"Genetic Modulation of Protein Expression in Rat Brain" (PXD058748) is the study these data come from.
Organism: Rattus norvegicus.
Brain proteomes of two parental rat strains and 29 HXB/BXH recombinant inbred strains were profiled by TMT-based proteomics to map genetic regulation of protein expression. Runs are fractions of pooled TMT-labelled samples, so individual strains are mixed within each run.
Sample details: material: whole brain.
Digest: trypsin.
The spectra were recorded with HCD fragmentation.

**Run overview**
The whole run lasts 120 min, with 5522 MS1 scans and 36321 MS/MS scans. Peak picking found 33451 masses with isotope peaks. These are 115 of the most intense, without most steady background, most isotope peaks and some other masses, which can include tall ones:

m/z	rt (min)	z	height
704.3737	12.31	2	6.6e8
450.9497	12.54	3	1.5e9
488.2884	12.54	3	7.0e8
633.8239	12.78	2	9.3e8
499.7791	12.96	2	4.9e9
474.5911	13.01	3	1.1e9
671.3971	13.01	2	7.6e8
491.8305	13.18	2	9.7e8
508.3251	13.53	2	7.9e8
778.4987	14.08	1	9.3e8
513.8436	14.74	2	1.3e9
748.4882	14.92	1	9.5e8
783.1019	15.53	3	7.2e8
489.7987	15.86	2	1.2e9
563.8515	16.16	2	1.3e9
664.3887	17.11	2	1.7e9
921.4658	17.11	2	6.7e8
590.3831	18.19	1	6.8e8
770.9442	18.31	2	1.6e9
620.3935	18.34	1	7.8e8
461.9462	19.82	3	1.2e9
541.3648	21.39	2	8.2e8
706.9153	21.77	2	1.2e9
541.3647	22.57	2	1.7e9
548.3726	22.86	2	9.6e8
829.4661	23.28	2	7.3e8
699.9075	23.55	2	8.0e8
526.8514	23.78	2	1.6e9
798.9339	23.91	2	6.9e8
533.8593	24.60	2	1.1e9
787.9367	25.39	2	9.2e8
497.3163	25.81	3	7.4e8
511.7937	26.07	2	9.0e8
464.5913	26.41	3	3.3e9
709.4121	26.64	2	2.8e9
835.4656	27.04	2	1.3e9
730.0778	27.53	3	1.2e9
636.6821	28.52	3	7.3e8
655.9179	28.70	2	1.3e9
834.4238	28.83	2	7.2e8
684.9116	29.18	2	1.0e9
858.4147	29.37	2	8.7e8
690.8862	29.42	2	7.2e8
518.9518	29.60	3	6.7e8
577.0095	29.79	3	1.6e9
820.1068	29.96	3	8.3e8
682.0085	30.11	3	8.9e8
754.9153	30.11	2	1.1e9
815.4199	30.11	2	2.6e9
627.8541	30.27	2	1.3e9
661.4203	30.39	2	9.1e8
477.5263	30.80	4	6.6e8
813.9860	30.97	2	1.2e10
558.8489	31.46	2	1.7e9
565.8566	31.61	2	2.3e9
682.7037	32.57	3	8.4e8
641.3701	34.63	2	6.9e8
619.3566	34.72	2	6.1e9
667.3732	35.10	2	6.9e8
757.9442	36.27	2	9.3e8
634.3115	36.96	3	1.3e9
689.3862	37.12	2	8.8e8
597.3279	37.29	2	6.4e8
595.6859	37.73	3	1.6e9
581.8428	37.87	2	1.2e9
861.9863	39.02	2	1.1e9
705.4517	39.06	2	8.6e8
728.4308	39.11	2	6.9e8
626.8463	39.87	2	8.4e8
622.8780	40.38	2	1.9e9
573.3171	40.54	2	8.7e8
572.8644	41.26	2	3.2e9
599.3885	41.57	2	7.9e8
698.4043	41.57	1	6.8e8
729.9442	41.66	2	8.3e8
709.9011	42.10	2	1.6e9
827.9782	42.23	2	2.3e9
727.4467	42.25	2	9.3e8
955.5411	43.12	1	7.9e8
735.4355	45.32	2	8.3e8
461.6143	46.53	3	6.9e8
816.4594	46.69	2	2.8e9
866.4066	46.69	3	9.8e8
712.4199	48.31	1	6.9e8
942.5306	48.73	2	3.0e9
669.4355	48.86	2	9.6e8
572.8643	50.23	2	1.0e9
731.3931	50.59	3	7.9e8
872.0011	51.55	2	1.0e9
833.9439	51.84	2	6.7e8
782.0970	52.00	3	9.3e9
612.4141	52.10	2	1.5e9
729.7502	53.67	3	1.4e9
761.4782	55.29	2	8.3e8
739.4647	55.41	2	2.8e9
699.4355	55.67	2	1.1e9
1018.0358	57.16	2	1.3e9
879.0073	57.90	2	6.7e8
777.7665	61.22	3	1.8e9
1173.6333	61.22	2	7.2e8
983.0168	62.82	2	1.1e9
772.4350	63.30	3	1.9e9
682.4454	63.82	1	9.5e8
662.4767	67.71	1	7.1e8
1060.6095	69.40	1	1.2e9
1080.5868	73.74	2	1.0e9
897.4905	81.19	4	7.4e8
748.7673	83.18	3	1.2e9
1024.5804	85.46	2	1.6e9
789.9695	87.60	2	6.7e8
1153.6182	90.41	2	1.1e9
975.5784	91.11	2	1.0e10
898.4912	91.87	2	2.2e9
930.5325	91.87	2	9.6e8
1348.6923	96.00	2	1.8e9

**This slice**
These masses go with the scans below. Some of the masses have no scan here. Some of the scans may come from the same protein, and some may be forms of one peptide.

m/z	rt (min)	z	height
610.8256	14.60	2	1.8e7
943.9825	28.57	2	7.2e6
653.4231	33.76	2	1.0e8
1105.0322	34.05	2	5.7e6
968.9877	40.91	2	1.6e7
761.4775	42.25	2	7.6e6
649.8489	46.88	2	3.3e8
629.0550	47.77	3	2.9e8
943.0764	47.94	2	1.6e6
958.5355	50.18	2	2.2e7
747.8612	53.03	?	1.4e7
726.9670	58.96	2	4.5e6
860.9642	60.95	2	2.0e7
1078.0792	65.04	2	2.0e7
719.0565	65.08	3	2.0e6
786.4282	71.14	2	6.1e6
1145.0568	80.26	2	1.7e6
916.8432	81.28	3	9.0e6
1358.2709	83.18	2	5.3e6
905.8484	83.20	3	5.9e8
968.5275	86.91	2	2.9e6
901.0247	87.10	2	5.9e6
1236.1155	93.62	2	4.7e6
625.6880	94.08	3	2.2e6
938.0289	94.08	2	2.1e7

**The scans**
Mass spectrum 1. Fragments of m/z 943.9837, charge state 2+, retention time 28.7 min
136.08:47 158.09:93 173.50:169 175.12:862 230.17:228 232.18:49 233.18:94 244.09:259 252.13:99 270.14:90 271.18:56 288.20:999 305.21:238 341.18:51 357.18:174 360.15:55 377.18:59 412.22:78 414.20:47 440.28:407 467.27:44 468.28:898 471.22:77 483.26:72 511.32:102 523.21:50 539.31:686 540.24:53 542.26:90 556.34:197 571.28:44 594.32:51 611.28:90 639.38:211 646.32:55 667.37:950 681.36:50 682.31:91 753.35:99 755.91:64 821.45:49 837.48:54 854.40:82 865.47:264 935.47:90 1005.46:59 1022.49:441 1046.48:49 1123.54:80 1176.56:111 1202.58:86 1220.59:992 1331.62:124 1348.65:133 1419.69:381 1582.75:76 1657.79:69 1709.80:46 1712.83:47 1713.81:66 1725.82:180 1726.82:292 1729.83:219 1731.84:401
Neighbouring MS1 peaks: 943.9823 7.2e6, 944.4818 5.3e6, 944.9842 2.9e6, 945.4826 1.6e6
Fragment annotation: [(136.08, "Imm-Y"), (158.09, "y1-NH3+"), (175.12, "y1+"), (252.13, "int. TPA-H2O"), (270.14, "int. TPA"), (305.21, "tag ion"), (341.18, "int. PATA"), (360.15, "y3-NH3+"), (377.18, "y3+"), (412.22, "int. PATAA"), (440.28, "a1+"), (468.28, "b1+"), (483.26, "int. PATAAA"), (511.32, "a2+"), (523.21, "y4-NH3+"), (539.31, "b2+"), (540.24, "y4+"), (611.28, "y5+"), (639.38, "a3+"), (667.37, "b3+"), (682.31, "y6+"), (753.35, "y7+"), (837.48, "a5+"), (854.40, "y8+"), (865.47, "b5+"), (935.47, "precursor-NH3++"), (1005.46, "y10-NH3+"), (1022.49, "y10+"), (1123.54, "y11+"), (1202.58, "y12-H2O+"), (1220.59, "y12+"), (1331.62, "y13-NH3+"), (1348.65, "y13+"), (1419.69, "y14+")]
Best candidate: [TMTpro]-YAQPTPATAAAYSDR
Confidence: 0.99
Protein: RNA binding protein fox-1 homolog 1 (Rbfox1, A0ABK0LAL5)

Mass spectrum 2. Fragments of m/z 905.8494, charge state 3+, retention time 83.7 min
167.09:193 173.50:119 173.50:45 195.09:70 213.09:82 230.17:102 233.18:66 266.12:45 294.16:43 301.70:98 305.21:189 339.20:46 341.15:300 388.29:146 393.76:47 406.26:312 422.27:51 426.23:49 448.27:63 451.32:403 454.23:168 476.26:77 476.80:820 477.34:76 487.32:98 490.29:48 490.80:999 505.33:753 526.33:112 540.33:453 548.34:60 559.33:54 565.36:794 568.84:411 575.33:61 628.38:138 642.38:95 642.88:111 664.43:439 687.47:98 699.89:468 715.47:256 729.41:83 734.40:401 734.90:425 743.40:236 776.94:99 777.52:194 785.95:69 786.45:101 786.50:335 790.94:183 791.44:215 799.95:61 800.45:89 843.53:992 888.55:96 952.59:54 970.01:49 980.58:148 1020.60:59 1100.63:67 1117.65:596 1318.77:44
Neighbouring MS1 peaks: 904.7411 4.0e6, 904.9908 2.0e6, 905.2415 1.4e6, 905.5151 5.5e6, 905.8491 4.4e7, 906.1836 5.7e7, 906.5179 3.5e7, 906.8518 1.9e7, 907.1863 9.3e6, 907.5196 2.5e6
Fragment annotation: [(167.09, "int. GH-CO"), (195.09, "int. GH"), (213.09, "int. PD"), (266.12, "int. AGH"), (294.16, "int. GHV"), (305.21, "tag ion"), (339.20, "int. PLAG"), (341.15, "int. PDQ"), (406.26, "b1+"), (451.32, "y1+"), (454.23, "int. LPDQ"), (476.26, "int. PLAGH"), (477.34, "a2+"), (487.32, "b2-H2O+"), (490.80, "b7++"), (505.33, "b2+"), (540.33, "b8++"), (548.34, "y2-NH3+"), (559.33, "y7++"), (565.36, "y2+"), (568.84, "b9++"), (575.33, "int. PLAGHV"), (642.38, "b10++"), (642.88, "b10++ isotope"), (664.43, "y3+"), (687.47, "a4+"), (699.89, "b11++"), (715.47, "b4+"), (734.40, "b12-H2O++"), (734.90, "b12-H2O++ isotope"), (743.40, "b12++"), (777.52, "y4+"), (786.50, "b5+"), (790.94, "b13-H2O++"), (791.44, "b13-H2O++ isotope"), (799.95, "b13++"), (800.45, "b13++ isotope"), (843.53, "b6+"), (888.55, "y5-NH3+"), (952.59, "a7+"), (970.01, "b16++"), (980.58, "b7+"), (1020.60, "y6+"), (1100.63, "y7-NH3+"), (1117.65, "y7+")]
Best candidate: [TMTpro]-TVPLAGHVGFDSLPDQLVNK[TMTpro]
Confidence: 0.99
Protein: a variant or close relative of Septin-11 (Septin11, B3GNI6)

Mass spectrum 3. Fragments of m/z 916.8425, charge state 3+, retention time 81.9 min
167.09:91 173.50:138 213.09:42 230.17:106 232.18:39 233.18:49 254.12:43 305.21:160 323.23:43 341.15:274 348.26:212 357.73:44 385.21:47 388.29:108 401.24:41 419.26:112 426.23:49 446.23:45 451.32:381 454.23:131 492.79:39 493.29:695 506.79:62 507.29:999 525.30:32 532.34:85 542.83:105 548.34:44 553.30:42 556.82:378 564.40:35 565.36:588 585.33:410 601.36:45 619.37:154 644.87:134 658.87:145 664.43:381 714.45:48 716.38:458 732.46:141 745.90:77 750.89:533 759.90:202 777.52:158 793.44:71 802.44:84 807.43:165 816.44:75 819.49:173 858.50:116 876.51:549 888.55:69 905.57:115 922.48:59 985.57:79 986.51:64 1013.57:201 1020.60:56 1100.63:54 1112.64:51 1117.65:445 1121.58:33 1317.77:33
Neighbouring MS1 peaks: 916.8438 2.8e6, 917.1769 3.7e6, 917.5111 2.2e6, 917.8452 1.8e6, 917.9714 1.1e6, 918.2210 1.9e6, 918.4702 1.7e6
Fragment annotation: [(213.09, "int. PD"), (305.21, "tag ion"), (341.15, "int. PDQ"), (419.26, "b1+"), (451.32, "y1+"), (454.23, "int. LPDQ"), (507.29, "b7++"), (532.34, "b2+"), (548.34, "y2-NH3+"), (553.30, "int. PDQLV"), (556.82, "b8++"), (565.36, "y2+"), (585.33, "b9++"), (601.36, "b3-H2O+"), (619.37, "b3+"), (658.87, "b10++"), (664.43, "y3+"), (714.45, "b4-H2O+"), (716.38, "b11++"), (732.46, "b4+"), (750.89, "b12-H2O++"), (759.90, "b12++"), (777.52, "y4+"), (807.43, "b13-H2O++"), (816.44, "b13++"), (819.49, "b5+"), (858.50, "b6-H2O+"), (876.51, "b6+"), (888.55, "y5-NH3+"), (905.57, "y5+"), (922.48, "b15++"), (985.57, "a7+"), (986.51, "b16++"), (1013.57, "b7+"), (1020.60, "y6+"), (1100.63, "y7-NH3+"), (1112.64, "b8+"), (1117.65, "y7+"), (1317.77, "y9+")]
Best candidate: [TMTpro]-NLSLSGHVGFDSLPDQLVNK[TMTpro]
Confidence: 0.99
Protein: Septin-11 (Septin11, B3GNI6)

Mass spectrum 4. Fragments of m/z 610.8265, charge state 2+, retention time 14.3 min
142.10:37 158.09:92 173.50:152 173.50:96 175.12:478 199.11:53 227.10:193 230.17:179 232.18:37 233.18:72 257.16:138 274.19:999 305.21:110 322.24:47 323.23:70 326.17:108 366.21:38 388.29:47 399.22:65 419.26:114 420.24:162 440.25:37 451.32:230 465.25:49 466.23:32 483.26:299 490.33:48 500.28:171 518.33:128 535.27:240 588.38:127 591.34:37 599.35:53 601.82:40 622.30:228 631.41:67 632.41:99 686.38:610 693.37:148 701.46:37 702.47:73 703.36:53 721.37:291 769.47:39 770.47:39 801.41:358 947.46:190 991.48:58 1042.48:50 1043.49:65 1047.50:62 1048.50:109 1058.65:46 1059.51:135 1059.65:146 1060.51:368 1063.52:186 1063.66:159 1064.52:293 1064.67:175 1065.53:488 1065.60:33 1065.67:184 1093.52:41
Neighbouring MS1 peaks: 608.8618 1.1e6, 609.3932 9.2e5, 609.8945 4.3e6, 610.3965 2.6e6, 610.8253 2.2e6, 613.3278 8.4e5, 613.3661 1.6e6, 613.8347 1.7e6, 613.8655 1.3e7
Fragment annotation: [(158.09, "y1-NH3+"), (175.12, "y1+"), (199.11, "int. PE-CO"), (227.10, "int. PE"), (257.16, "y2-NH3+"), (274.19, "y2+"), (305.21, "tag ion"), (326.17, "int. VPE"), (420.24, "b1+"), (483.26, "y4-NH3+"), (500.28, "y4+"), (535.27, "b2+"), (599.35, "y5+"), (601.82, "precursor-H2O++"), (622.30, "b3+"), (686.38, "y6+"), (693.37, "a4+"), (703.36, "b4-H2O+"), (721.37, "b4+"), (801.41, "y7+"), (947.46, "b6+")]
Best candidate: [TMTpro]-DDSVPEVR
Confidence: 0.99
Protein: Neurosecretory protein VGF (Vgf, P20156)

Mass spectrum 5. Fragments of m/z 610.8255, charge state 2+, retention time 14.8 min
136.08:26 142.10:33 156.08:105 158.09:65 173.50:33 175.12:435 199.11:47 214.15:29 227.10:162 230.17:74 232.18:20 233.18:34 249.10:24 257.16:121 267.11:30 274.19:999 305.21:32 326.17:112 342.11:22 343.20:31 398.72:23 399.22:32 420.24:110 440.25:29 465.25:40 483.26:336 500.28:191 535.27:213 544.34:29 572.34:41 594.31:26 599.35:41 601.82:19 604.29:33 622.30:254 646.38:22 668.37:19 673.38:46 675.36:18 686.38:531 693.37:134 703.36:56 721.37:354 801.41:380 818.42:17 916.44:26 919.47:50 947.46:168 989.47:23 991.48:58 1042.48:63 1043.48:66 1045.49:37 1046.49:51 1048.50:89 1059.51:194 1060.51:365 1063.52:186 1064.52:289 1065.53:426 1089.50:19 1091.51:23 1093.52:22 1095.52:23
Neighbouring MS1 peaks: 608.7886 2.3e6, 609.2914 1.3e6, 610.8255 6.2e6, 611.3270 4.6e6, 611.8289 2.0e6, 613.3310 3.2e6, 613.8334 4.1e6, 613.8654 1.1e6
The same precursor as scan 4 and at about the same time. Shared peaks include that scan's b4+, b6+, y1+, y2+, y4+, y5+, y6+ and y7+.
Fragment annotation: [(158.09, "y1-NH3+"), (175.12, "y1+"), (199.11, "int. PE-CO"), (227.10, "int. PE"), (257.16, "y2-NH3+"), (274.19, "y2+"), (305.21, "tag ion"), (326.17, "int. VPE"), (420.24, "b1+"), (483.26, "y4-NH3+"), (500.28, "y4+"), (535.27, "b2+"), (594.31, "a3+"), (599.35, "y5+"), (601.82, "precursor-H2O++"), (604.29, "b3-H2O+"), (622.30, "b3+"), (668.37, "y6-H2O+"), (686.38, "y6+"), (693.37, "a4+"), (703.36, "b4-H2O+"), (721.37, "b4+"), (801.41, "y7+"), (818.42, "b5+"), (919.47, "a6+"), (947.46, "b6+")]
Best candidate: [TMTpro]-DDSVPEVR
Confidence: 0.99
Protein: Neurosecretory protein VGF (Vgf, P20156)

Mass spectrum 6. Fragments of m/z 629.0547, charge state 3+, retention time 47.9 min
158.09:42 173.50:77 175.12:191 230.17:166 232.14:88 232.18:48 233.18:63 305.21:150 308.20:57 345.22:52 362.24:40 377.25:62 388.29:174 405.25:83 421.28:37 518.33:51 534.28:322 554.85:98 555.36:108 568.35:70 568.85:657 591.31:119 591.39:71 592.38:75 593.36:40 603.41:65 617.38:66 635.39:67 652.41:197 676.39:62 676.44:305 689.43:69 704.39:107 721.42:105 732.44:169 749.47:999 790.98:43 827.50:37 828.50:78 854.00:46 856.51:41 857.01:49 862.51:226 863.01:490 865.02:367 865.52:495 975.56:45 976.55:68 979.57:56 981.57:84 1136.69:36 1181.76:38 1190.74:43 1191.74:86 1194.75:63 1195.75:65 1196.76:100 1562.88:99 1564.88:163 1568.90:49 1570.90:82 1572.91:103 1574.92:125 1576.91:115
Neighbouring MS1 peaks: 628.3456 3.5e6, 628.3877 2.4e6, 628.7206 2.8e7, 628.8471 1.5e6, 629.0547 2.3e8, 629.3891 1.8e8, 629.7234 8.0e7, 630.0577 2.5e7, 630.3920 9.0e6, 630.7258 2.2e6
Fragment annotation: [(158.09, "y1-NH3+"), (175.12, "y1+"), (232.14, "y2+"), (305.21, "tag ion"), (308.20, "int. PPI"), (345.22, "y3+"), (362.24, "b1+"), (405.25, "int. PPPI"), (421.28, "int. PPII"), (518.33, "int. PPPII"), (534.28, "b3+"), (555.36, "y5+"), (568.85, "b6++"), (591.31, "b4+"), (591.39, "y8++"), (603.41, "int. GLK[TMTpro]"), (617.38, "b7++"), (635.39, "y6-NH3+"), (652.41, "y6+"), (676.39, "a5+"), (676.44, "y10++"), (704.39, "b5+"), (732.44, "y7-NH3+"), (749.47, "y7+"), (1136.69, "b6+"), (1181.76, "y8+")]
Best candidate: [TMTpro]-GGDGLK[TMTpro]PPPIIGR
Confidence: 0.99
Protein: Obg-like ATPase 1 (Ola1, A0JPJ7)

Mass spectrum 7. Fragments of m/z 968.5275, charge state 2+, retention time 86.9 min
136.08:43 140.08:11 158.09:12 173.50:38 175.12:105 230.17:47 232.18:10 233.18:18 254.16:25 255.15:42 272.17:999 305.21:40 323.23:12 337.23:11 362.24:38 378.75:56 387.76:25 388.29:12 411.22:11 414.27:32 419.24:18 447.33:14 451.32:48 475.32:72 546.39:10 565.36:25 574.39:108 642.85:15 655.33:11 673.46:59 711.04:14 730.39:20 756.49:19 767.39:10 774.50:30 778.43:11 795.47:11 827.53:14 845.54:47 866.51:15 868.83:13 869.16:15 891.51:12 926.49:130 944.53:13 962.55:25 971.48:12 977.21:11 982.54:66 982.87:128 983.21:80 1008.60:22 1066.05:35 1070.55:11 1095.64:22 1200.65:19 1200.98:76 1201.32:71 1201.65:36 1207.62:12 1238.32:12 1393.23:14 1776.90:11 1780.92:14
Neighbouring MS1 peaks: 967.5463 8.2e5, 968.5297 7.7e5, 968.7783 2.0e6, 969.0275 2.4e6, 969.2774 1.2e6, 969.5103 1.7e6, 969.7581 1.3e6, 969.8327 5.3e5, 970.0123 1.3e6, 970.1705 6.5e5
Fragment annotation: [(305.21, "tag ion"), (362.24, "b1+"), (451.32, "y1+"), (565.36, "y2+"), (767.39, "b4+"), (795.47, "y4+"), (866.51, "y5+"), (971.48, "b6+"), (1070.55, "b7+")]
Best candidate: [TMTpro]-GEFEGFVAMVNK[TMTpro]
Confidence: 0.90
Protein: Dipeptidyl peptidase 3 (Dpp3, O55096)

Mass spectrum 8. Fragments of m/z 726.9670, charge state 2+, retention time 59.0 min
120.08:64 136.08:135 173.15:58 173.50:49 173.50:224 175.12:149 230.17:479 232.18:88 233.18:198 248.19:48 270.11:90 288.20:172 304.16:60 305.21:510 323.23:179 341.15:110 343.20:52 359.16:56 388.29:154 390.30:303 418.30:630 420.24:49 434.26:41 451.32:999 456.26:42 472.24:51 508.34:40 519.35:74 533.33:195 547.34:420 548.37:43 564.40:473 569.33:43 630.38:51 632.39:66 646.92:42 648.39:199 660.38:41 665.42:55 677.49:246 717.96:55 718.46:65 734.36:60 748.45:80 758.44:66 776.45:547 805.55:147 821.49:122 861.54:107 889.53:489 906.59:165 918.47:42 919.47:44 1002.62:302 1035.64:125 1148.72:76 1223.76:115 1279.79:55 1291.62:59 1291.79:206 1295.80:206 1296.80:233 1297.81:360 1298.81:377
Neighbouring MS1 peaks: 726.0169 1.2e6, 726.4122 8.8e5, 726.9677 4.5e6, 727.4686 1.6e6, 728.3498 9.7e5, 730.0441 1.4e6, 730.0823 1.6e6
Fragment annotation: [(305.21, "tag ion"), (341.15, "int. ETQ-H2O"), (343.20, "int. TQL"), (359.16, "int. ETQ"), (390.30, "a1+"), (418.30, "b1+"), (451.32, "y1+"), (472.24, "int. ETQL"), (519.35, "a2+"), (547.34, "b2+"), (564.40, "y2+"), (630.38, "b3-H2O+"), (648.39, "b3+"), (677.49, "y3+"), (717.96, "precursor-H2O++"), (718.46, "precursor-NH3++"), (748.45, "a4+"), (758.44, "b4-H2O+"), (776.45, "b4+"), (805.55, "y4+"), (861.54, "a5+"), (889.53, "b5+"), (906.59, "y5+"), (1002.62, "b6+"), (1035.64, "y6+")]
Best candidate: [TMTpro]-LETQLLK[TMTpro]
Confidence: 0.99
Protein: Glutaredoxin-like protein (C18h5orf63, A0ABK0L350)

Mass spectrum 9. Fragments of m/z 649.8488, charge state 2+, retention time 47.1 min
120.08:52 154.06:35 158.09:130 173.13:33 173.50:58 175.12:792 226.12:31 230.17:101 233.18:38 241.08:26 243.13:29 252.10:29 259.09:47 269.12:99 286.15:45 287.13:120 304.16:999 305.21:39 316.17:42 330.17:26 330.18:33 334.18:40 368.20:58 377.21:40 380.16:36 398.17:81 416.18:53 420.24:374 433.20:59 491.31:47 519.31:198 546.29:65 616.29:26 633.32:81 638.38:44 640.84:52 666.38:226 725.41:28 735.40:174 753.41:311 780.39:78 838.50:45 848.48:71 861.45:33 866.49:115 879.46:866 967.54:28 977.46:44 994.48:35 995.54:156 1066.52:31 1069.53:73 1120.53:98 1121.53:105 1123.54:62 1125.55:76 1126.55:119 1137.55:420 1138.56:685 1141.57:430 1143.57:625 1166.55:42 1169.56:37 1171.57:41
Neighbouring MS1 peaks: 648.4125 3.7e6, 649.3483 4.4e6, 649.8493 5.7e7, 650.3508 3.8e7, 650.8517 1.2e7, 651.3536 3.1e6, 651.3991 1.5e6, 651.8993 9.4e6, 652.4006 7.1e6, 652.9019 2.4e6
Fragment annotation: [(120.08, "Imm-F"), (158.09, "y1-NH3+"), (175.12, "y1+"), (241.08, "int. EE-H2O"), (243.13, "int. LE"), (259.09, "int. EE"), (286.15, "y2-H2O+"), (287.13, "y2-NH3+"), (304.16, "y2+"), (305.21, "tag ion"), (316.17, "int. VFS-H2O"), (330.17, "int. SLE"), (334.18, "int. VFS"), (416.18, "y3-NH3+"), (420.24, "b1+"), (433.20, "y3+"), (491.31, "a2+"), (519.31, "b2+"), (546.29, "y4+"), (616.29, "y5-NH3+"), (633.32, "y5+"), (638.38, "a3+"), (640.84, "precursor-H2O++"), (666.38, "b3+"), (725.41, "a4+"), (735.40, "b4-H2O+"), (753.41, "b4+"), (780.39, "y6+"), (838.50, "a5+"), (848.48, "b5-H2O+"), (861.45, "y7-H2O+"), (866.49, "b5+"), (879.46, "y7+"), (967.54, "a6+"), (995.54, "b6+")]
Best candidate: [TMTpro]-DVFSLEER
Confidence: 0.99
Protein: Sodium/potassium/calcium exchanger 2 (Slc24a2, O54701)

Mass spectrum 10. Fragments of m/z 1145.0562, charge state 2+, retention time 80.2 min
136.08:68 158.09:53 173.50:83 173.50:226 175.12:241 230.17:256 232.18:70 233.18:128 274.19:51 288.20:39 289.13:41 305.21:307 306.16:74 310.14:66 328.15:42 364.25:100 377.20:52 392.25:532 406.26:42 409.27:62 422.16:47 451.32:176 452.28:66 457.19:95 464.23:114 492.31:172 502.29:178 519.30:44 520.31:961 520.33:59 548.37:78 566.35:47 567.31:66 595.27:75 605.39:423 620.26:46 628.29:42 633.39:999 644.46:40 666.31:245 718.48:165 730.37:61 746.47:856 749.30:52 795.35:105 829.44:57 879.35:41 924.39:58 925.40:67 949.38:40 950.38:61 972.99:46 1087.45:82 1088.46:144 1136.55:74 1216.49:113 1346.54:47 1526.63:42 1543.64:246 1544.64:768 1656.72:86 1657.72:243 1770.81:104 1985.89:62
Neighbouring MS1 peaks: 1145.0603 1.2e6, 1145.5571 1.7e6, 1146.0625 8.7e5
Fragment annotation: [(136.08, "Imm-Y"), (158.09, "y1-NH3+"), (175.12, "y1+"), (289.13, "y2-NH3+"), (305.21, "tag ion"), (306.16, "y2+"), (310.14, "int. PTE-H2O"), (328.15, "int. PTE"), (364.25, "a1+"), (377.20, "y3+"), (392.25, "b1+"), (422.16, "int. EEY"), (457.19, "int. PTEE"), (464.23, "y4+"), (492.31, "a2+"), (502.29, "b2-H2O+"), (520.31, "b2+"), (595.27, "y5+"), (605.39, "a3+"), (620.26, "int. PTEEY"), (633.39, "b3+"), (666.31, "y6+"), (718.48, "a4+"), (746.47, "b4+"), (749.30, "int. PTEEYE"), (795.35, "y7+"), (924.39, "y8+"), (925.40, "y8+ isotope"), (1087.45, "y9+"), (1136.55, "precursor-NH3++"), (1216.49, "y10+"), (1526.63, "y13-NH3+"), (1543.64, "y13+"), (1656.72, "y14+")]
Best candidate: [TMTpro]-SQILPTEEYEEAMSAMR
Confidence: 0.99
Protein: Transmembrane prolyl 4-hydroxylase (P4htm, A6I372)

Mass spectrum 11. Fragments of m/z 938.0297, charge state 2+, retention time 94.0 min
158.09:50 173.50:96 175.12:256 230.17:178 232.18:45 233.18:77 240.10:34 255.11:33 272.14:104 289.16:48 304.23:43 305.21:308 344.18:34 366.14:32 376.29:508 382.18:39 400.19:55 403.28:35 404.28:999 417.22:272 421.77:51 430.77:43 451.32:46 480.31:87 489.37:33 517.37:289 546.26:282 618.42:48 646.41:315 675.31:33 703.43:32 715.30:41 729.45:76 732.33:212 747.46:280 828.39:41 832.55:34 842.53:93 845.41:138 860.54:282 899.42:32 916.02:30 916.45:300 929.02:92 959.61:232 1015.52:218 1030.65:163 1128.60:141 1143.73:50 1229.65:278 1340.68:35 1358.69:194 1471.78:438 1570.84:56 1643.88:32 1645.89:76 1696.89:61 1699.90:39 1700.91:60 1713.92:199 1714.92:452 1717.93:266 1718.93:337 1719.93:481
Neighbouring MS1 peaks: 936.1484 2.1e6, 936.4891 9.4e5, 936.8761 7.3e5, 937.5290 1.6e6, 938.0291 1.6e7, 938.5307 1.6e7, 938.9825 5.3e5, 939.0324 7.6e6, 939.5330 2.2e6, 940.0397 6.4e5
Fragment annotation: [(158.09, "y1-NH3+"), (175.12, "y1+"), (272.14, "y2-NH3+"), (289.16, "y2+"), (305.21, "tag ion"), (344.18, "int. LET"), (376.29, "a1+"), (400.19, "y3-NH3+"), (404.28, "b1+"), (417.22, "y3+"), (489.37, "a2+"), (517.37, "b2+"), (546.26, "y4+"), (618.42, "a3+"), (646.41, "b3+"), (675.31, "y5+"), (715.30, "y6-NH3+"), (729.45, "b4-H2O+"), (732.33, "y6+"), (747.46, "b4+"), (828.39, "y7-NH3+"), (832.55, "a5+"), (842.53, "b5-H2O+"), (845.41, "y7+"), (860.54, "b5+"), (899.42, "y8-NH3+"), (916.45, "y8+"), (929.02, "precursor-H2O++"), (959.61, "b6+"), (1015.52, "y9+"), (1030.65, "b7+"), (1128.60, "y10+"), (1143.73, "b8+"), (1229.65, "y11+"), (1340.68, "y12-H2O+"), (1358.69, "y12+"), (1471.78, "y13+")]
Best candidate: [TMTpro]-VLETLVALGEEQNR
Confidence: 0.99
Protein: HEAT repeat containing 5B (Heatr5b, A0ABK0LGW6)

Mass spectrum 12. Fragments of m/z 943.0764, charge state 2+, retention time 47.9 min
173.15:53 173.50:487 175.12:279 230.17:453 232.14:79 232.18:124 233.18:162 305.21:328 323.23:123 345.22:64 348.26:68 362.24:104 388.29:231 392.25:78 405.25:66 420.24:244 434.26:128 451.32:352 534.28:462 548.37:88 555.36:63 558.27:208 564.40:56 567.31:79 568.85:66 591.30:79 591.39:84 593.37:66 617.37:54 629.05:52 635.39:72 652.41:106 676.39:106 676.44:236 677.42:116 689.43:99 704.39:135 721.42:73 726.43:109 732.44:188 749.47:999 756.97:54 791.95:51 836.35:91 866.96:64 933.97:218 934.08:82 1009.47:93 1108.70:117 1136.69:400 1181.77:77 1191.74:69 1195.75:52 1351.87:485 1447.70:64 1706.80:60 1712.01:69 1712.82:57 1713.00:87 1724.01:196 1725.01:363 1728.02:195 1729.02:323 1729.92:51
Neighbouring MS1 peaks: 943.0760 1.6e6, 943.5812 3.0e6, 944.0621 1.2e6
Same neutral mass as scan 6, in a different charge state and at about the same time. The peaks in common include scan 6's y2+, y3+, y5+, y6+, y7+, y8+, y8++ and y10++.
Fragment annotation: [(175.12, "y1+"), (232.14, "y2+"), (305.21, "tag ion"), (345.22, "y3+"), (362.24, "b1+"), (405.25, "int. PPPI"), (534.28, "b3+"), (555.36, "y5+"), (568.85, "b6++"), (591.30, "b4+"), (591.39, "y8++"), (617.37, "b7++"), (635.39, "y6-NH3+"), (652.41, "y6+"), (676.39, "a5+"), (676.44, "y10++"), (704.39, "b5+"), (732.44, "y7-NH3+"), (749.47, "y7+"), (934.08, "precursor-H2O++"), (1108.70, "a6+"), (1136.69, "b6+"), (1181.77, "y8+"), (1351.87, "y10+")]
Best candidate: [TMTpro]-GGDGLK[TMTpro]PPPIIGR
Confidence: 0.99
Protein: Obg-like ATPase 1 (Ola1, A0JPJ7)

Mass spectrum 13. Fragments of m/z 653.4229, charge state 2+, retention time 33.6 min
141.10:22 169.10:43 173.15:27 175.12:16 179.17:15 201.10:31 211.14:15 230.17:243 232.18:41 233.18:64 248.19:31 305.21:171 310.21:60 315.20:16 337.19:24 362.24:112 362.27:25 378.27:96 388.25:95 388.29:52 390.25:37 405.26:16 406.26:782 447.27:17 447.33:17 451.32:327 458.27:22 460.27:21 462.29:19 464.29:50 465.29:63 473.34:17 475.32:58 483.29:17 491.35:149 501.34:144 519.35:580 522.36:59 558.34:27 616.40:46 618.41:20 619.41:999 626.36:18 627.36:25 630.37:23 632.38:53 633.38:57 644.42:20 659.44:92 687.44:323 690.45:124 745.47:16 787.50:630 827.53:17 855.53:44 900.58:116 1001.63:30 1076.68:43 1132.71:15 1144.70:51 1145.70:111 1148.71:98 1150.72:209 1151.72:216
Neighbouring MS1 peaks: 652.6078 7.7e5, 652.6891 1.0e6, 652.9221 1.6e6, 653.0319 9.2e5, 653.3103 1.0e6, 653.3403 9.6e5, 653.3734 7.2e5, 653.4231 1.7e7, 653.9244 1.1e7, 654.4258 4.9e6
Fragment annotation: [(141.10, "int. PA-CO"), (169.10, "int. PA"), (211.14, "int. LP"), (305.21, "tag ion"), (337.19, "int. PAPA"), (378.27, "a1+"), (406.26, "b1+"), (451.32, "y1+"), (491.35, "a2+"), (501.34, "b2-H2O+"), (519.35, "b2+"), (522.36, "y2+"), (616.40, "b3+"), (619.41, "y3+"), (644.42, "precursor-H2O++"), (659.44, "a4+"), (687.44, "b4+"), (690.45, "y4+"), (787.50, "y5+"), (827.53, "a6+"), (855.53, "b6+"), (900.58, "y6+")]
Best candidate: [TMTpro]-TLPAPAK[TMTpro]
Confidence: 0.99
Protein: Copine-1 (Cpne1, D4A1R8)

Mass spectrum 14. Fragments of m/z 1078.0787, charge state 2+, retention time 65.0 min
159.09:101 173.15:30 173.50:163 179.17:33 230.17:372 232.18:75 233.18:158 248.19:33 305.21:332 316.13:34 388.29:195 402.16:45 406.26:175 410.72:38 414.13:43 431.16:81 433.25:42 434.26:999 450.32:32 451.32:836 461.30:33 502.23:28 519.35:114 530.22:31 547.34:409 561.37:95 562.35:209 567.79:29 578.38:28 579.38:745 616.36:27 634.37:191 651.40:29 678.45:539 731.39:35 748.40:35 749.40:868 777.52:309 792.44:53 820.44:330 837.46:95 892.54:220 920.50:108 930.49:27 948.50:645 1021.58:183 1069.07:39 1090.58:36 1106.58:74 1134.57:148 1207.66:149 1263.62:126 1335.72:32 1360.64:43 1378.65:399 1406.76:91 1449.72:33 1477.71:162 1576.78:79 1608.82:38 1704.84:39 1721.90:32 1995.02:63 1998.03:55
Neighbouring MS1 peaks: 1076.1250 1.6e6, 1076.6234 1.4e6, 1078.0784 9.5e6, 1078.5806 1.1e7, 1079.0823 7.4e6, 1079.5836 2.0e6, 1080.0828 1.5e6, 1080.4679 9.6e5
Fragment annotation: [(159.09, "Imm-W"), (305.21, "tag ion"), (316.13, "int. WE"), (402.16, "int. SDAQ"), (406.26, "a1+"), (431.16, "int. WED"), (434.26, "b1+"), (451.32, "y1+"), (519.35, "a2+"), (530.22, "int. WEDV"), (547.34, "b2+"), (561.37, "y2-H2O+"), (562.35, "y2-NH3+"), (579.38, "y2+"), (616.36, "b3-H2O+"), (634.37, "b3+"), (678.45, "y3+"), (731.39, "b4-H2O+"), (749.40, "b4+"), (777.52, "y4+"), (792.44, "a5+"), (820.44, "b5+"), (892.54, "y5+"), (920.50, "a6+"), (930.49, "b6-H2O+"), (948.50, "b6+"), (1021.58, "y6+"), (1069.07, "precursor-H2O++"), (1106.58, "a7+"), (1134.57, "b7+"), (1207.66, "y7+"), (1263.62, "b8+"), (1335.72, "y8+"), (1360.64, "b9-H2O+"), (1378.65, "b9+"), (1406.76, "y9+"), (1449.72, "a10+"), (1477.71, "b10+"), (1576.78, "b11+"), (1608.82, "y11+"), (1704.84, "b12+"), (1721.90, "y12+")]
Best candidate: [TMTpro]-EISDAQWEDVVQK[TMTpro]
Confidence: 0.99
Protein: Male-enhanced antigen 1 (Mea1, Q5FVH7)

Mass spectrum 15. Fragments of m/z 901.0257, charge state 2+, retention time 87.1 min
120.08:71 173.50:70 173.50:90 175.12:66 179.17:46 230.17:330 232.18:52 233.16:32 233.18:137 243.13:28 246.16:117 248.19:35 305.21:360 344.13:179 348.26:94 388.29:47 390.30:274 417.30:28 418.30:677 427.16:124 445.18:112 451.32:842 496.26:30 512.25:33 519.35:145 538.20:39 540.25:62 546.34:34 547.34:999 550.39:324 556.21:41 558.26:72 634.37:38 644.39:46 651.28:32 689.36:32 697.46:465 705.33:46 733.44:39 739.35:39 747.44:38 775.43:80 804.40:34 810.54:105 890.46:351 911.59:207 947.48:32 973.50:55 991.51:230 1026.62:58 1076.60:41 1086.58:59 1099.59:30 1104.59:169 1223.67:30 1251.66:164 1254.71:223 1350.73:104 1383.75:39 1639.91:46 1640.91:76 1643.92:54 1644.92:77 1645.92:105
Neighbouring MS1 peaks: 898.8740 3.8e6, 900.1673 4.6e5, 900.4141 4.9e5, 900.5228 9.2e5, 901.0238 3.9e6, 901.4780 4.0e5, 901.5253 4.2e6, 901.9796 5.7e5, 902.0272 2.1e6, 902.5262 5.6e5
Fragment annotation: [(120.08, "Imm-F"), (305.21, "tag ion"), (344.13, "int. PMD"), (390.30, "a1+"), (418.30, "b1+"), (445.18, "int. PMDT"), (451.32, "y1+"), (519.35, "a2+"), (547.34, "b2+"), (550.39, "y2+"), (558.26, "int. PMDTI"), (644.39, "b3+"), (697.46, "y3+"), (705.33, "int. PMDTIF"), (747.44, "a4+"), (775.43, "b4+"), (810.54, "y4+"), (890.46, "b5+"), (911.59, "y5+"), (973.50, "b6-H2O+"), (991.51, "b6+"), (1026.62, "y6+"), (1076.60, "a7+"), (1086.58, "b7-H2O+"), (1104.59, "b7+"), (1223.67, "a8+"), (1251.66, "b8+"), (1254.71, "y8+"), (1350.73, "b9+"), (1383.75, "y9+")]
Best candidate: [TMTpro]-LEPMDTIFVK[TMTpro]
Confidence: 0.99
Protein: Rho GTPase activating protein 23 (Arhgap23, F1M2D4)

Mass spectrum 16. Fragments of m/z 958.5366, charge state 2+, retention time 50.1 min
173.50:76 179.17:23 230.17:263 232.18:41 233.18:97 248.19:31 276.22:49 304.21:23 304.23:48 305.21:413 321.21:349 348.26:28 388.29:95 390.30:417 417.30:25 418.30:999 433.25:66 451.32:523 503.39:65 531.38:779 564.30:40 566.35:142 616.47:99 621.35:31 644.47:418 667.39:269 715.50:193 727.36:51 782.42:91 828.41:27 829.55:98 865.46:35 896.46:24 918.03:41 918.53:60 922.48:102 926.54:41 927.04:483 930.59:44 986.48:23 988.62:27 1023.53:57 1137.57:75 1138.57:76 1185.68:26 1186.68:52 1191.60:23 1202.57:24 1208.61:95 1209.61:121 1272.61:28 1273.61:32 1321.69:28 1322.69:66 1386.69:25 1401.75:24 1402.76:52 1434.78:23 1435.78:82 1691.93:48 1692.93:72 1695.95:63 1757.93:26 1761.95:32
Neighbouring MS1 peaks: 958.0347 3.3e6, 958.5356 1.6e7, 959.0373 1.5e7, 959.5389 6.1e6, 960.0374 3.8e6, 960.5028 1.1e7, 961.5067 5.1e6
Fragment annotation: [(305.21, "tag ion"), (390.30, "a1+"), (418.30, "b1+"), (451.32, "y1+"), (503.39, "a2+"), (531.38, "b2+"), (566.35, "y2+"), (616.47, "a3+"), (644.47, "b3+"), (667.39, "y3+"), (715.50, "b4+"), (782.42, "y4+"), (829.55, "b5+"), (865.46, "y5-CH4SO+"), (922.48, "y6-CH4SO+"), (926.54, "precursor-CH4SO++"), (930.59, "b6+"), (986.48, "y6+"), (1023.53, "y7-CH4SO+"), (1137.57, "y8-CH4SO+"), (1138.57, "y8-CH4SO+ isotope"), (1185.68, "b9-CH4SO+"), (1208.61, "y9-CH4SO+"), (1209.61, "y9-CH4SO+ isotope"), (1272.61, "y9+"), (1273.61, "y9+ isotope"), (1321.69, "y10-CH4SO+"), (1401.75, "b11-CH4SO+"), (1434.78, "y11-CH4SO+")]
Best candidate: [TMTpro]-ILIANTGM[Oxidation]DTDK[TMTpro]
Confidence: 0.99
Protein: T-complex protein 1 subunit beta (Cct2, Q5XIM9)

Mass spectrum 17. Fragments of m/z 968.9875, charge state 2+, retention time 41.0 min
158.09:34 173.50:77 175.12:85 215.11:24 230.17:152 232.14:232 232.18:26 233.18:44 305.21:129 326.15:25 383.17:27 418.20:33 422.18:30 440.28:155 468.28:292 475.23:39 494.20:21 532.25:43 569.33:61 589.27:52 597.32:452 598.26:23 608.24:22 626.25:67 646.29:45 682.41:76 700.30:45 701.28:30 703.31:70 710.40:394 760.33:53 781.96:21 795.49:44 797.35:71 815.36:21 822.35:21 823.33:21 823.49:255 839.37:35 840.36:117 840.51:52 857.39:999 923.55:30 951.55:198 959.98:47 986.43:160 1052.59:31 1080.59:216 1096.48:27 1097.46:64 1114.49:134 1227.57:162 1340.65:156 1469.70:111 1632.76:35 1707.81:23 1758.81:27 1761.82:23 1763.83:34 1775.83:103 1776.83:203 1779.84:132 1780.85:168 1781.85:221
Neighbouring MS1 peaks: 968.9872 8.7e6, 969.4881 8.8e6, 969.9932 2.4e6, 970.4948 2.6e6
Fragment annotation: [(158.09, "y1-NH3+"), (175.12, "y1+"), (215.11, "y2-NH3+"), (232.14, "y2+"), (305.21, "tag ion"), (326.15, "int. PGGGG"), (383.17, "int. PGGGGG"), (418.20, "y4+"), (440.28, "a1+"), (468.28, "b1+"), (475.23, "y5+"), (532.25, "y6+"), (569.33, "a2+"), (589.27, "y7+"), (597.32, "b2+"), (646.29, "y8+"), (682.41, "a3+"), (703.31, "y9+"), (710.40, "b3+"), (760.33, "y10+"), (795.49, "a4+"), (823.49, "b4+"), (839.37, "y11-H2O+"), (840.36, "y11-NH3+"), (857.39, "y11+"), (923.55, "a5+"), (951.55, "b5+"), (959.98, "precursor-H2O++"), (986.43, "y12+"), (1052.59, "a6+"), (1080.59, "b6+"), (1096.48, "y13-H2O+"), (1097.46, "y13-NH3+"), (1114.49, "y13+"), (1227.57, "y14+"), (1340.65, "y15+"), (1469.70, "y16+")]
Best candidate: [TMTpro]-YELLQEPGGGGGGGEGR
Confidence: 0.99
Protein: Protocadherin 7 (Pcdh7, A0A8I6AB03)

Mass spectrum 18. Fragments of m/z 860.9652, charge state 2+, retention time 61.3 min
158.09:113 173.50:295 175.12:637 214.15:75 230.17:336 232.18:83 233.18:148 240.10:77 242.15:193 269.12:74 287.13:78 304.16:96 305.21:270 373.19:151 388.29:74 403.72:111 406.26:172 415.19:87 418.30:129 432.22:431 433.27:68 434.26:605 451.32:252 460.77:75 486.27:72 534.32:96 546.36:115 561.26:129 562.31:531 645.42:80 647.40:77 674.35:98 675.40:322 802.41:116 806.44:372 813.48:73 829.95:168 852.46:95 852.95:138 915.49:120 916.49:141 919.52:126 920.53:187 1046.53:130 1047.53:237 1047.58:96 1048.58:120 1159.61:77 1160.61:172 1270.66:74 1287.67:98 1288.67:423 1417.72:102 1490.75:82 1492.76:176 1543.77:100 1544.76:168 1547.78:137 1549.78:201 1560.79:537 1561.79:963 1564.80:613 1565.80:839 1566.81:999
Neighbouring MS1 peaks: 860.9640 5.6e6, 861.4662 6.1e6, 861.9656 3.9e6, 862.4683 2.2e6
Fragment annotation: [(158.09, "y1-NH3+"), (175.12, "y1+"), (287.13, "y2-NH3+"), (304.16, "y2+"), (305.21, "tag ion"), (373.19, "int. QIM"), (406.26, "a1+"), (415.19, "y3-NH3+"), (432.22, "y3+"), (434.26, "b1+"), (486.27, "int. QIML"), (534.32, "a2+"), (561.26, "y4+"), (562.31, "b2+"), (647.40, "a3+"), (674.35, "y5+"), (675.40, "b3+"), (802.41, "y6+"), (806.44, "b4+"), (915.49, "y7+"), (916.49, "y7+ isotope"), (919.52, "b5+"), (1046.53, "y8+"), (1047.58, "b6+"), (1048.58, "b6+ isotope"), (1159.61, "y9+"), (1287.67, "y10+")]
Best candidate: [TMTpro]-EQIMLQIEQER
Confidence: 0.99
Protein: MAP7 domain-containing protein 2 (Map7d2, D4A4L4)

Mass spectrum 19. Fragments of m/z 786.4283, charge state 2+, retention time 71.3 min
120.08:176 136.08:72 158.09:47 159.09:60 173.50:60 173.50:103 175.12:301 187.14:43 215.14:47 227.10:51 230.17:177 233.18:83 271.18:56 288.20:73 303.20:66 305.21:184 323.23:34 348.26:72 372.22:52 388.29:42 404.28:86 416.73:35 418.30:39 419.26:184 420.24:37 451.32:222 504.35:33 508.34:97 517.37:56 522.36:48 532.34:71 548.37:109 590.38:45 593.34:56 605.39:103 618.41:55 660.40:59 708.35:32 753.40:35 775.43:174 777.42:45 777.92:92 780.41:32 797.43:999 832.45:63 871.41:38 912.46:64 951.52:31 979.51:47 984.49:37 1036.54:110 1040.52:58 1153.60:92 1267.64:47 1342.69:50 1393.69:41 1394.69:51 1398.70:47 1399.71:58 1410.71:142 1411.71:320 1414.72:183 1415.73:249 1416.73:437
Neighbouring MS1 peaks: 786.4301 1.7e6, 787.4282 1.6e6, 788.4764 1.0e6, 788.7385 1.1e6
Fragment annotation: [(120.08, "Imm-F"), (158.09, "y1-NH3+"), (175.12, "y1+"), (187.14, "int. TL-CO"), (215.14, "int. TL"), (271.18, "y2-NH3+"), (288.20, "y2+"), (305.21, "tag ion"), (372.22, "y3-NH3+"), (419.26, "b1+"), (504.35, "a2+"), (532.34, "b2+"), (593.34, "y5+"), (660.40, "b3+"), (775.43, "b4+"), (777.42, "precursor-H2O++"), (777.92, "precursor-NH3++"), (780.41, "y7-NH3+"), (797.43, "y7+"), (832.45, "b5+"), (912.46, "y8+"), (951.52, "a6+"), (979.51, "b6+"), (1036.54, "b7+"), (1040.52, "y9+"), (1153.60, "y10+")]
Best candidate: [TMTpro]-NLQDGFGFTLR
Confidence: 0.99
Protein: Rho GTPase activating protein 23 (Arhgap23, F1M2D4)

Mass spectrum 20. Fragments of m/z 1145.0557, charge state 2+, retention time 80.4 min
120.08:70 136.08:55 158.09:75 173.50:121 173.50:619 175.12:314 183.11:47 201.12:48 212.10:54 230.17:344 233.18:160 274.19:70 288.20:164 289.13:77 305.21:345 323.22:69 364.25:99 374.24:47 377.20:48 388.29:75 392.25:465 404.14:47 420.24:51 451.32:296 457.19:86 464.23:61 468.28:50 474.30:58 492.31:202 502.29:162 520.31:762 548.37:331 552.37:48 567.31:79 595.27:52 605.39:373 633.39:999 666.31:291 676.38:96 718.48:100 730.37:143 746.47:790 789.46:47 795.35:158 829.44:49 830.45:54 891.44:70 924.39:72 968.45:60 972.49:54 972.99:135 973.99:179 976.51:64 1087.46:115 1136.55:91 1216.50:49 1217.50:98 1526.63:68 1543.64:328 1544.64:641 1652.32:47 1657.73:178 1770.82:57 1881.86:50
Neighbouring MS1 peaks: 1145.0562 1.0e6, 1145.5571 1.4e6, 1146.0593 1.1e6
The same precursor as scan 10 and at about the same time. Shared peaks include that scan's y4+, y5+, y6+, y7+, y8+, y9+, y10+ and y13+.
Fragment annotation: [(136.08, "Imm-Y"), (158.09, "y1-NH3+"), (175.12, "y1+"), (289.13, "y2-NH3+"), (305.21, "tag ion"), (364.25, "a1+"), (377.20, "y3+"), (392.25, "b1+"), (457.19, "int. PTEE"), (464.23, "y4+"), (492.31, "a2+"), (502.29, "b2-H2O+"), (520.31, "b2+"), (595.27, "y5+"), (605.39, "a3+"), (633.39, "b3+"), (666.31, "y6+"), (718.48, "a4+"), (746.47, "b4+"), (795.35, "y7+"), (924.39, "y8+"), (1087.46, "y9+"), (1136.55, "precursor-NH3++"), (1216.50, "y10+"), (1543.64, "y13+")]
Best candidate: [TMTpro]-SQILPTEEYEEAMSAMR
Confidence: 0.99
Protein: Transmembrane prolyl 4-hydroxylase (P4htm, A6I372)

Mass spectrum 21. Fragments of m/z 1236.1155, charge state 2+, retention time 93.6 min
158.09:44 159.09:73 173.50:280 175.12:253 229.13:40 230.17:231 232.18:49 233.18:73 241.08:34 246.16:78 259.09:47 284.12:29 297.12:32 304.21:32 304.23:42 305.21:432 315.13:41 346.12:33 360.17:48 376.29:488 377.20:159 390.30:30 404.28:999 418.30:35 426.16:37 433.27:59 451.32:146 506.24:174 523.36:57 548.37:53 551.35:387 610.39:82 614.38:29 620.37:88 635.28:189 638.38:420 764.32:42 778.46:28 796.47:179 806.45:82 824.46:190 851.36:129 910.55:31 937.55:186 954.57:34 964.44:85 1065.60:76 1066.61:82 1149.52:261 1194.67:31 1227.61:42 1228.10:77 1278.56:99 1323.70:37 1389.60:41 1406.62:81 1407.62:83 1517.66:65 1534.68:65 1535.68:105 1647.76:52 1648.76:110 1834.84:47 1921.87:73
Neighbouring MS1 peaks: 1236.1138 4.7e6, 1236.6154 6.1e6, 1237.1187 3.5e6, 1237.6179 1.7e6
Fragment annotation: [(158.09, "y1-NH3+"), (159.09, "Imm-W"), (175.12, "y1+"), (229.13, "y2-NH3+"), (241.08, "int. EE-H2O"), (246.16, "y2+"), (259.09, "int. EE"), (297.12, "int. QEG-H2O"), (305.21, "tag ion"), (315.13, "int. QEG"), (346.12, "int. SEE"), (360.17, "y3-NH3+"), (376.29, "a1+"), (377.20, "y3+"), (404.28, "b1+"), (506.24, "y4+"), (523.36, "a2+"), (551.35, "b2+"), (610.39, "a3+"), (620.37, "b3-H2O+"), (635.28, "y5+"), (638.38, "b3+"), (764.32, "y6+"), (796.47, "a4+"), (806.45, "b4-H2O+"), (824.46, "b4+"), (851.36, "y7+"), (937.55, "b5+"), (964.44, "y8+"), (1065.60, "b6+"), (1066.61, "b6+ isotope"), (1149.52, "y10+"), (1227.61, "precursor-NH3++"), (1228.10, "precursor-NH3++ isotope"), (1278.56, "y11+"), (1389.60, "y12-NH3+"), (1406.62, "y12+"), (1407.62, "y12+ isotope"), (1517.66, "y13-NH3+"), (1534.68, "y13+"), (1535.68, "y13+ isotope"), (1647.76, "y14+")]
Best candidate: [TMTpro]-VFSWLQQEGQLSEEEMAR
Confidence: 0.99
Protein: Trifunctional purine biosynthetic protein adenosine-3 (Gart, A6JLG8)

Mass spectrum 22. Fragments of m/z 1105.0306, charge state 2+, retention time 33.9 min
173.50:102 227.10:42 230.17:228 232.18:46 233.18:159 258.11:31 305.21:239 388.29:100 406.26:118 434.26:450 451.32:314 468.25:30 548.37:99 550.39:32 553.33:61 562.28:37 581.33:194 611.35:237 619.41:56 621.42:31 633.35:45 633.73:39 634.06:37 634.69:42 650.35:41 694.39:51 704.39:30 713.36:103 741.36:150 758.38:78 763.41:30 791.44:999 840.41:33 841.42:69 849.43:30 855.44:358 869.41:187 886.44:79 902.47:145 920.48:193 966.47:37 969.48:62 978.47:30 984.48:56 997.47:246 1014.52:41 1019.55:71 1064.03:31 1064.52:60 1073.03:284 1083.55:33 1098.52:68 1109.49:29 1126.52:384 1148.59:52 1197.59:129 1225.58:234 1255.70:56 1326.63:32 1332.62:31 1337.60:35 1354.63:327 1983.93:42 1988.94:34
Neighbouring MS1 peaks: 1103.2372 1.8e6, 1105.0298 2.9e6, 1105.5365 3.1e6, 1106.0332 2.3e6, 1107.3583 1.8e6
Fragment annotation: [(227.10, "int. EP"), (258.11, "int. QE"), (305.21, "tag ion"), (406.26, "a1+"), (434.26, "b1+"), (451.32, "y1+"), (553.33, "a2+"), (581.33, "b2+"), (611.35, "y2+"), (694.39, "y3-CH4SO+"), (713.36, "a3+"), (741.36, "b3+"), (758.38, "y3+"), (791.44, "y4-CH4SO+"), (841.42, "a4+"), (855.44, "y4+"), (869.41, "b4+"), (920.48, "y5-CH4SO+"), (966.47, "y5-H2O+"), (969.48, "a5+"), (984.48, "y5+"), (997.47, "b5+"), (1019.55, "y6-CH4SO+"), (1073.03, "precursor-CH4SO++"), (1083.55, "y6+"), (1098.52, "a6+"), (1109.49, "b6-NH3+"), (1126.52, "b6+"), (1148.59, "y7-CH4SO+"), (1197.59, "a7+"), (1225.58, "b7+"), (1326.63, "a8+"), (1337.60, "b8-NH3+"), (1354.63, "b8+")]
Best candidate: [TMTpro]-EFC[Carbamidomethyl]QQEVEPM[Oxidation]C[Carbamidomethyl]K[TMTpro]
Confidence: 0.99
Protein: Ubiquitin thioesterase OTUB1 (Otub1, B2RYG6)

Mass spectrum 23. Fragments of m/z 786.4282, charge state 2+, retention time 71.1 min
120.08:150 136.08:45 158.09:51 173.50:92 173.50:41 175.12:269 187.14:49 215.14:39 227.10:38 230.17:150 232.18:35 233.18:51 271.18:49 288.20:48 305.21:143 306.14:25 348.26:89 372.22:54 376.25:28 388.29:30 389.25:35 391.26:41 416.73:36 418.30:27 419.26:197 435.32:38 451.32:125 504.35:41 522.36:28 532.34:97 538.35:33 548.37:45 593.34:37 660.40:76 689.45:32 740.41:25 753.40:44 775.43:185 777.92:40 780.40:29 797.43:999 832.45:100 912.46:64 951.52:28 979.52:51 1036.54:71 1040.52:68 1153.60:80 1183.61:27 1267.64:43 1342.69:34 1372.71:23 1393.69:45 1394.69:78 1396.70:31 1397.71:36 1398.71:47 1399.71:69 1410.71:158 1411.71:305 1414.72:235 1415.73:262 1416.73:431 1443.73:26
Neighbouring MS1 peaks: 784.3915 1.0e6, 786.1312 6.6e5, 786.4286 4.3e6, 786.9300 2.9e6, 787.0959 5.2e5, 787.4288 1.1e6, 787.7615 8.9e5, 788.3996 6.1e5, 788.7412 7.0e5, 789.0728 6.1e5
The same precursor as scan 19 and at about the same time. The peaks in common include that scan's b7+, y1+, y2+, y5+, y7+, y8+, y9+ and y10+.
Fragment annotation: [(120.08, "Imm-F"), (158.09, "y1-NH3+"), (175.12, "y1+"), (187.14, "int. TL-CO"), (215.14, "int. TL"), (271.18, "y2-NH3+"), (288.20, "y2+"), (305.21, "tag ion"), (306.14, "int. GFT"), (372.22, "y3-NH3+"), (389.25, "y3+"), (391.26, "a1+"), (419.26, "b1+"), (504.35, "a2+"), (532.34, "b2+"), (593.34, "y5+"), (660.40, "b3+"), (740.41, "y6+"), (775.43, "b4+"), (777.92, "precursor-NH3++"), (780.40, "y7-NH3+"), (797.43, "y7+"), (832.45, "b5+"), (912.46, "y8+"), (951.52, "a6+"), (979.52, "b6+"), (1036.54, "b7+"), (1040.52, "y9+"), (1153.60, "y10+"), (1183.61, "b8+")]
Best candidate: [TMTpro]-NLQDGFGFTLR
Confidence: 0.99
Protein: Rho GTPase activating protein 23 (Arhgap23, F1M2D4)

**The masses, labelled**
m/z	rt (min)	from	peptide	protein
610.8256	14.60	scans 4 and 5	[TMTpro]-DDSVPEVR	Vgf
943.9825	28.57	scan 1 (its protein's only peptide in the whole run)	[TMTpro]-YAQPTPATAAAYSDR	Rbfox1 (rests on one peptide)
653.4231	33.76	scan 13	[TMTpro]-TLPAPAK[TMTpro]	Cpne1
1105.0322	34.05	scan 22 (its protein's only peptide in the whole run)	[TMTpro]-EFC[Carbamidomethyl]QQEVEPM[Oxidation]C[Carbamidomethyl]K[TMTpro]	Otub1 (rests on one peptide)
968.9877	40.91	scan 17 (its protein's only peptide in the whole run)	[TMTpro]-YELLQEPGGGGGGGEGR	Pcdh7 (rests on one peptide)
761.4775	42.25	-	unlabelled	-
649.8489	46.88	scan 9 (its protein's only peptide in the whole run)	[TMTpro]-DVFSLEER	Slc24a2 (rests on one peptide)
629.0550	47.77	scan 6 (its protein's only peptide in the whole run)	[TMTpro]-GGDGLK[TMTpro]PPPIIGR	Ola1 (rests on one peptide)
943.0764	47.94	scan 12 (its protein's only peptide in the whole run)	[TMTpro]-GGDGLK[TMTpro]PPPIIGR	Ola1 (rests on one peptide)
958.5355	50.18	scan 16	[TMTpro]-ILIANTGM[Oxidation]DTDK[TMTpro]	Cct2
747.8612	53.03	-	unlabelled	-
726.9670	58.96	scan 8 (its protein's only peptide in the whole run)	[TMTpro]-LETQLLK[TMTpro]	C18h5orf63 (rests on one peptide)
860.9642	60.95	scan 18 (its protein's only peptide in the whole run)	[TMTpro]-EQIMLQIEQER	Map7d2 (rests on one peptide)
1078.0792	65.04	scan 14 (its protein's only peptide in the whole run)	[TMTpro]-EISDAQWEDVVQK[TMTpro]	Mea1 (rests on one peptide)
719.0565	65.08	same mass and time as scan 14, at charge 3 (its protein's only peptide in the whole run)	[TMTpro]-EISDAQWEDVVQK[TMTpro]	Mea1 (rests on one peptide)
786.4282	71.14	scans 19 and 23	[TMTpro]-NLQDGFGFTLR	Arhgap23
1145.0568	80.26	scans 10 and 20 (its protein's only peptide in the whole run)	[TMTpro]-SQILPTEEYEEAMSAMR	P4htm (rests on one peptide)
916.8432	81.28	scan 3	[TMTpro]-NLSLSGHVGFDSLPDQLVNK[TMTpro]	Septin11
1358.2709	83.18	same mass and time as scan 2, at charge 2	[TMTpro]-TVPLAGHVGFDSLPDQLVNK[TMTpro]	a variant or close relative of Septin11
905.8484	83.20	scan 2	[TMTpro]-TVPLAGHVGFDSLPDQLVNK[TMTpro]	a variant or close relative of Septin11
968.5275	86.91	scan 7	[TMTpro]-GEFEGFVAMVNK[TMTpro]	Dpp3
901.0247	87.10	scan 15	[TMTpro]-LEPMDTIFVK[TMTpro]	Arhgap23
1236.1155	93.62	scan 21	[TMTpro]-VFSWLQQEGQLSEEEMAR	Gart
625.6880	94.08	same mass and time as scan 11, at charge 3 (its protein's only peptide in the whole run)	[TMTpro]-VLETLVALGEEQNR	Heatr5b (rests on one peptide)
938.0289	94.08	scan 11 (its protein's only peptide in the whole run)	[TMTpro]-VLETLVALGEEQNR	Heatr5b (rests on one peptide)

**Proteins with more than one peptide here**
- Scans 2 and 3: 2 peptides of Septin-11 (Septin11, B3GNI6) or of its close relatives.
- Scans 15, 19 and 23: 2 peptides of Rho GTPase activating protein 23 (Arhgap23, F1M2D4). These scans cover residues 49-59 and 121-130 of its 1505 residues.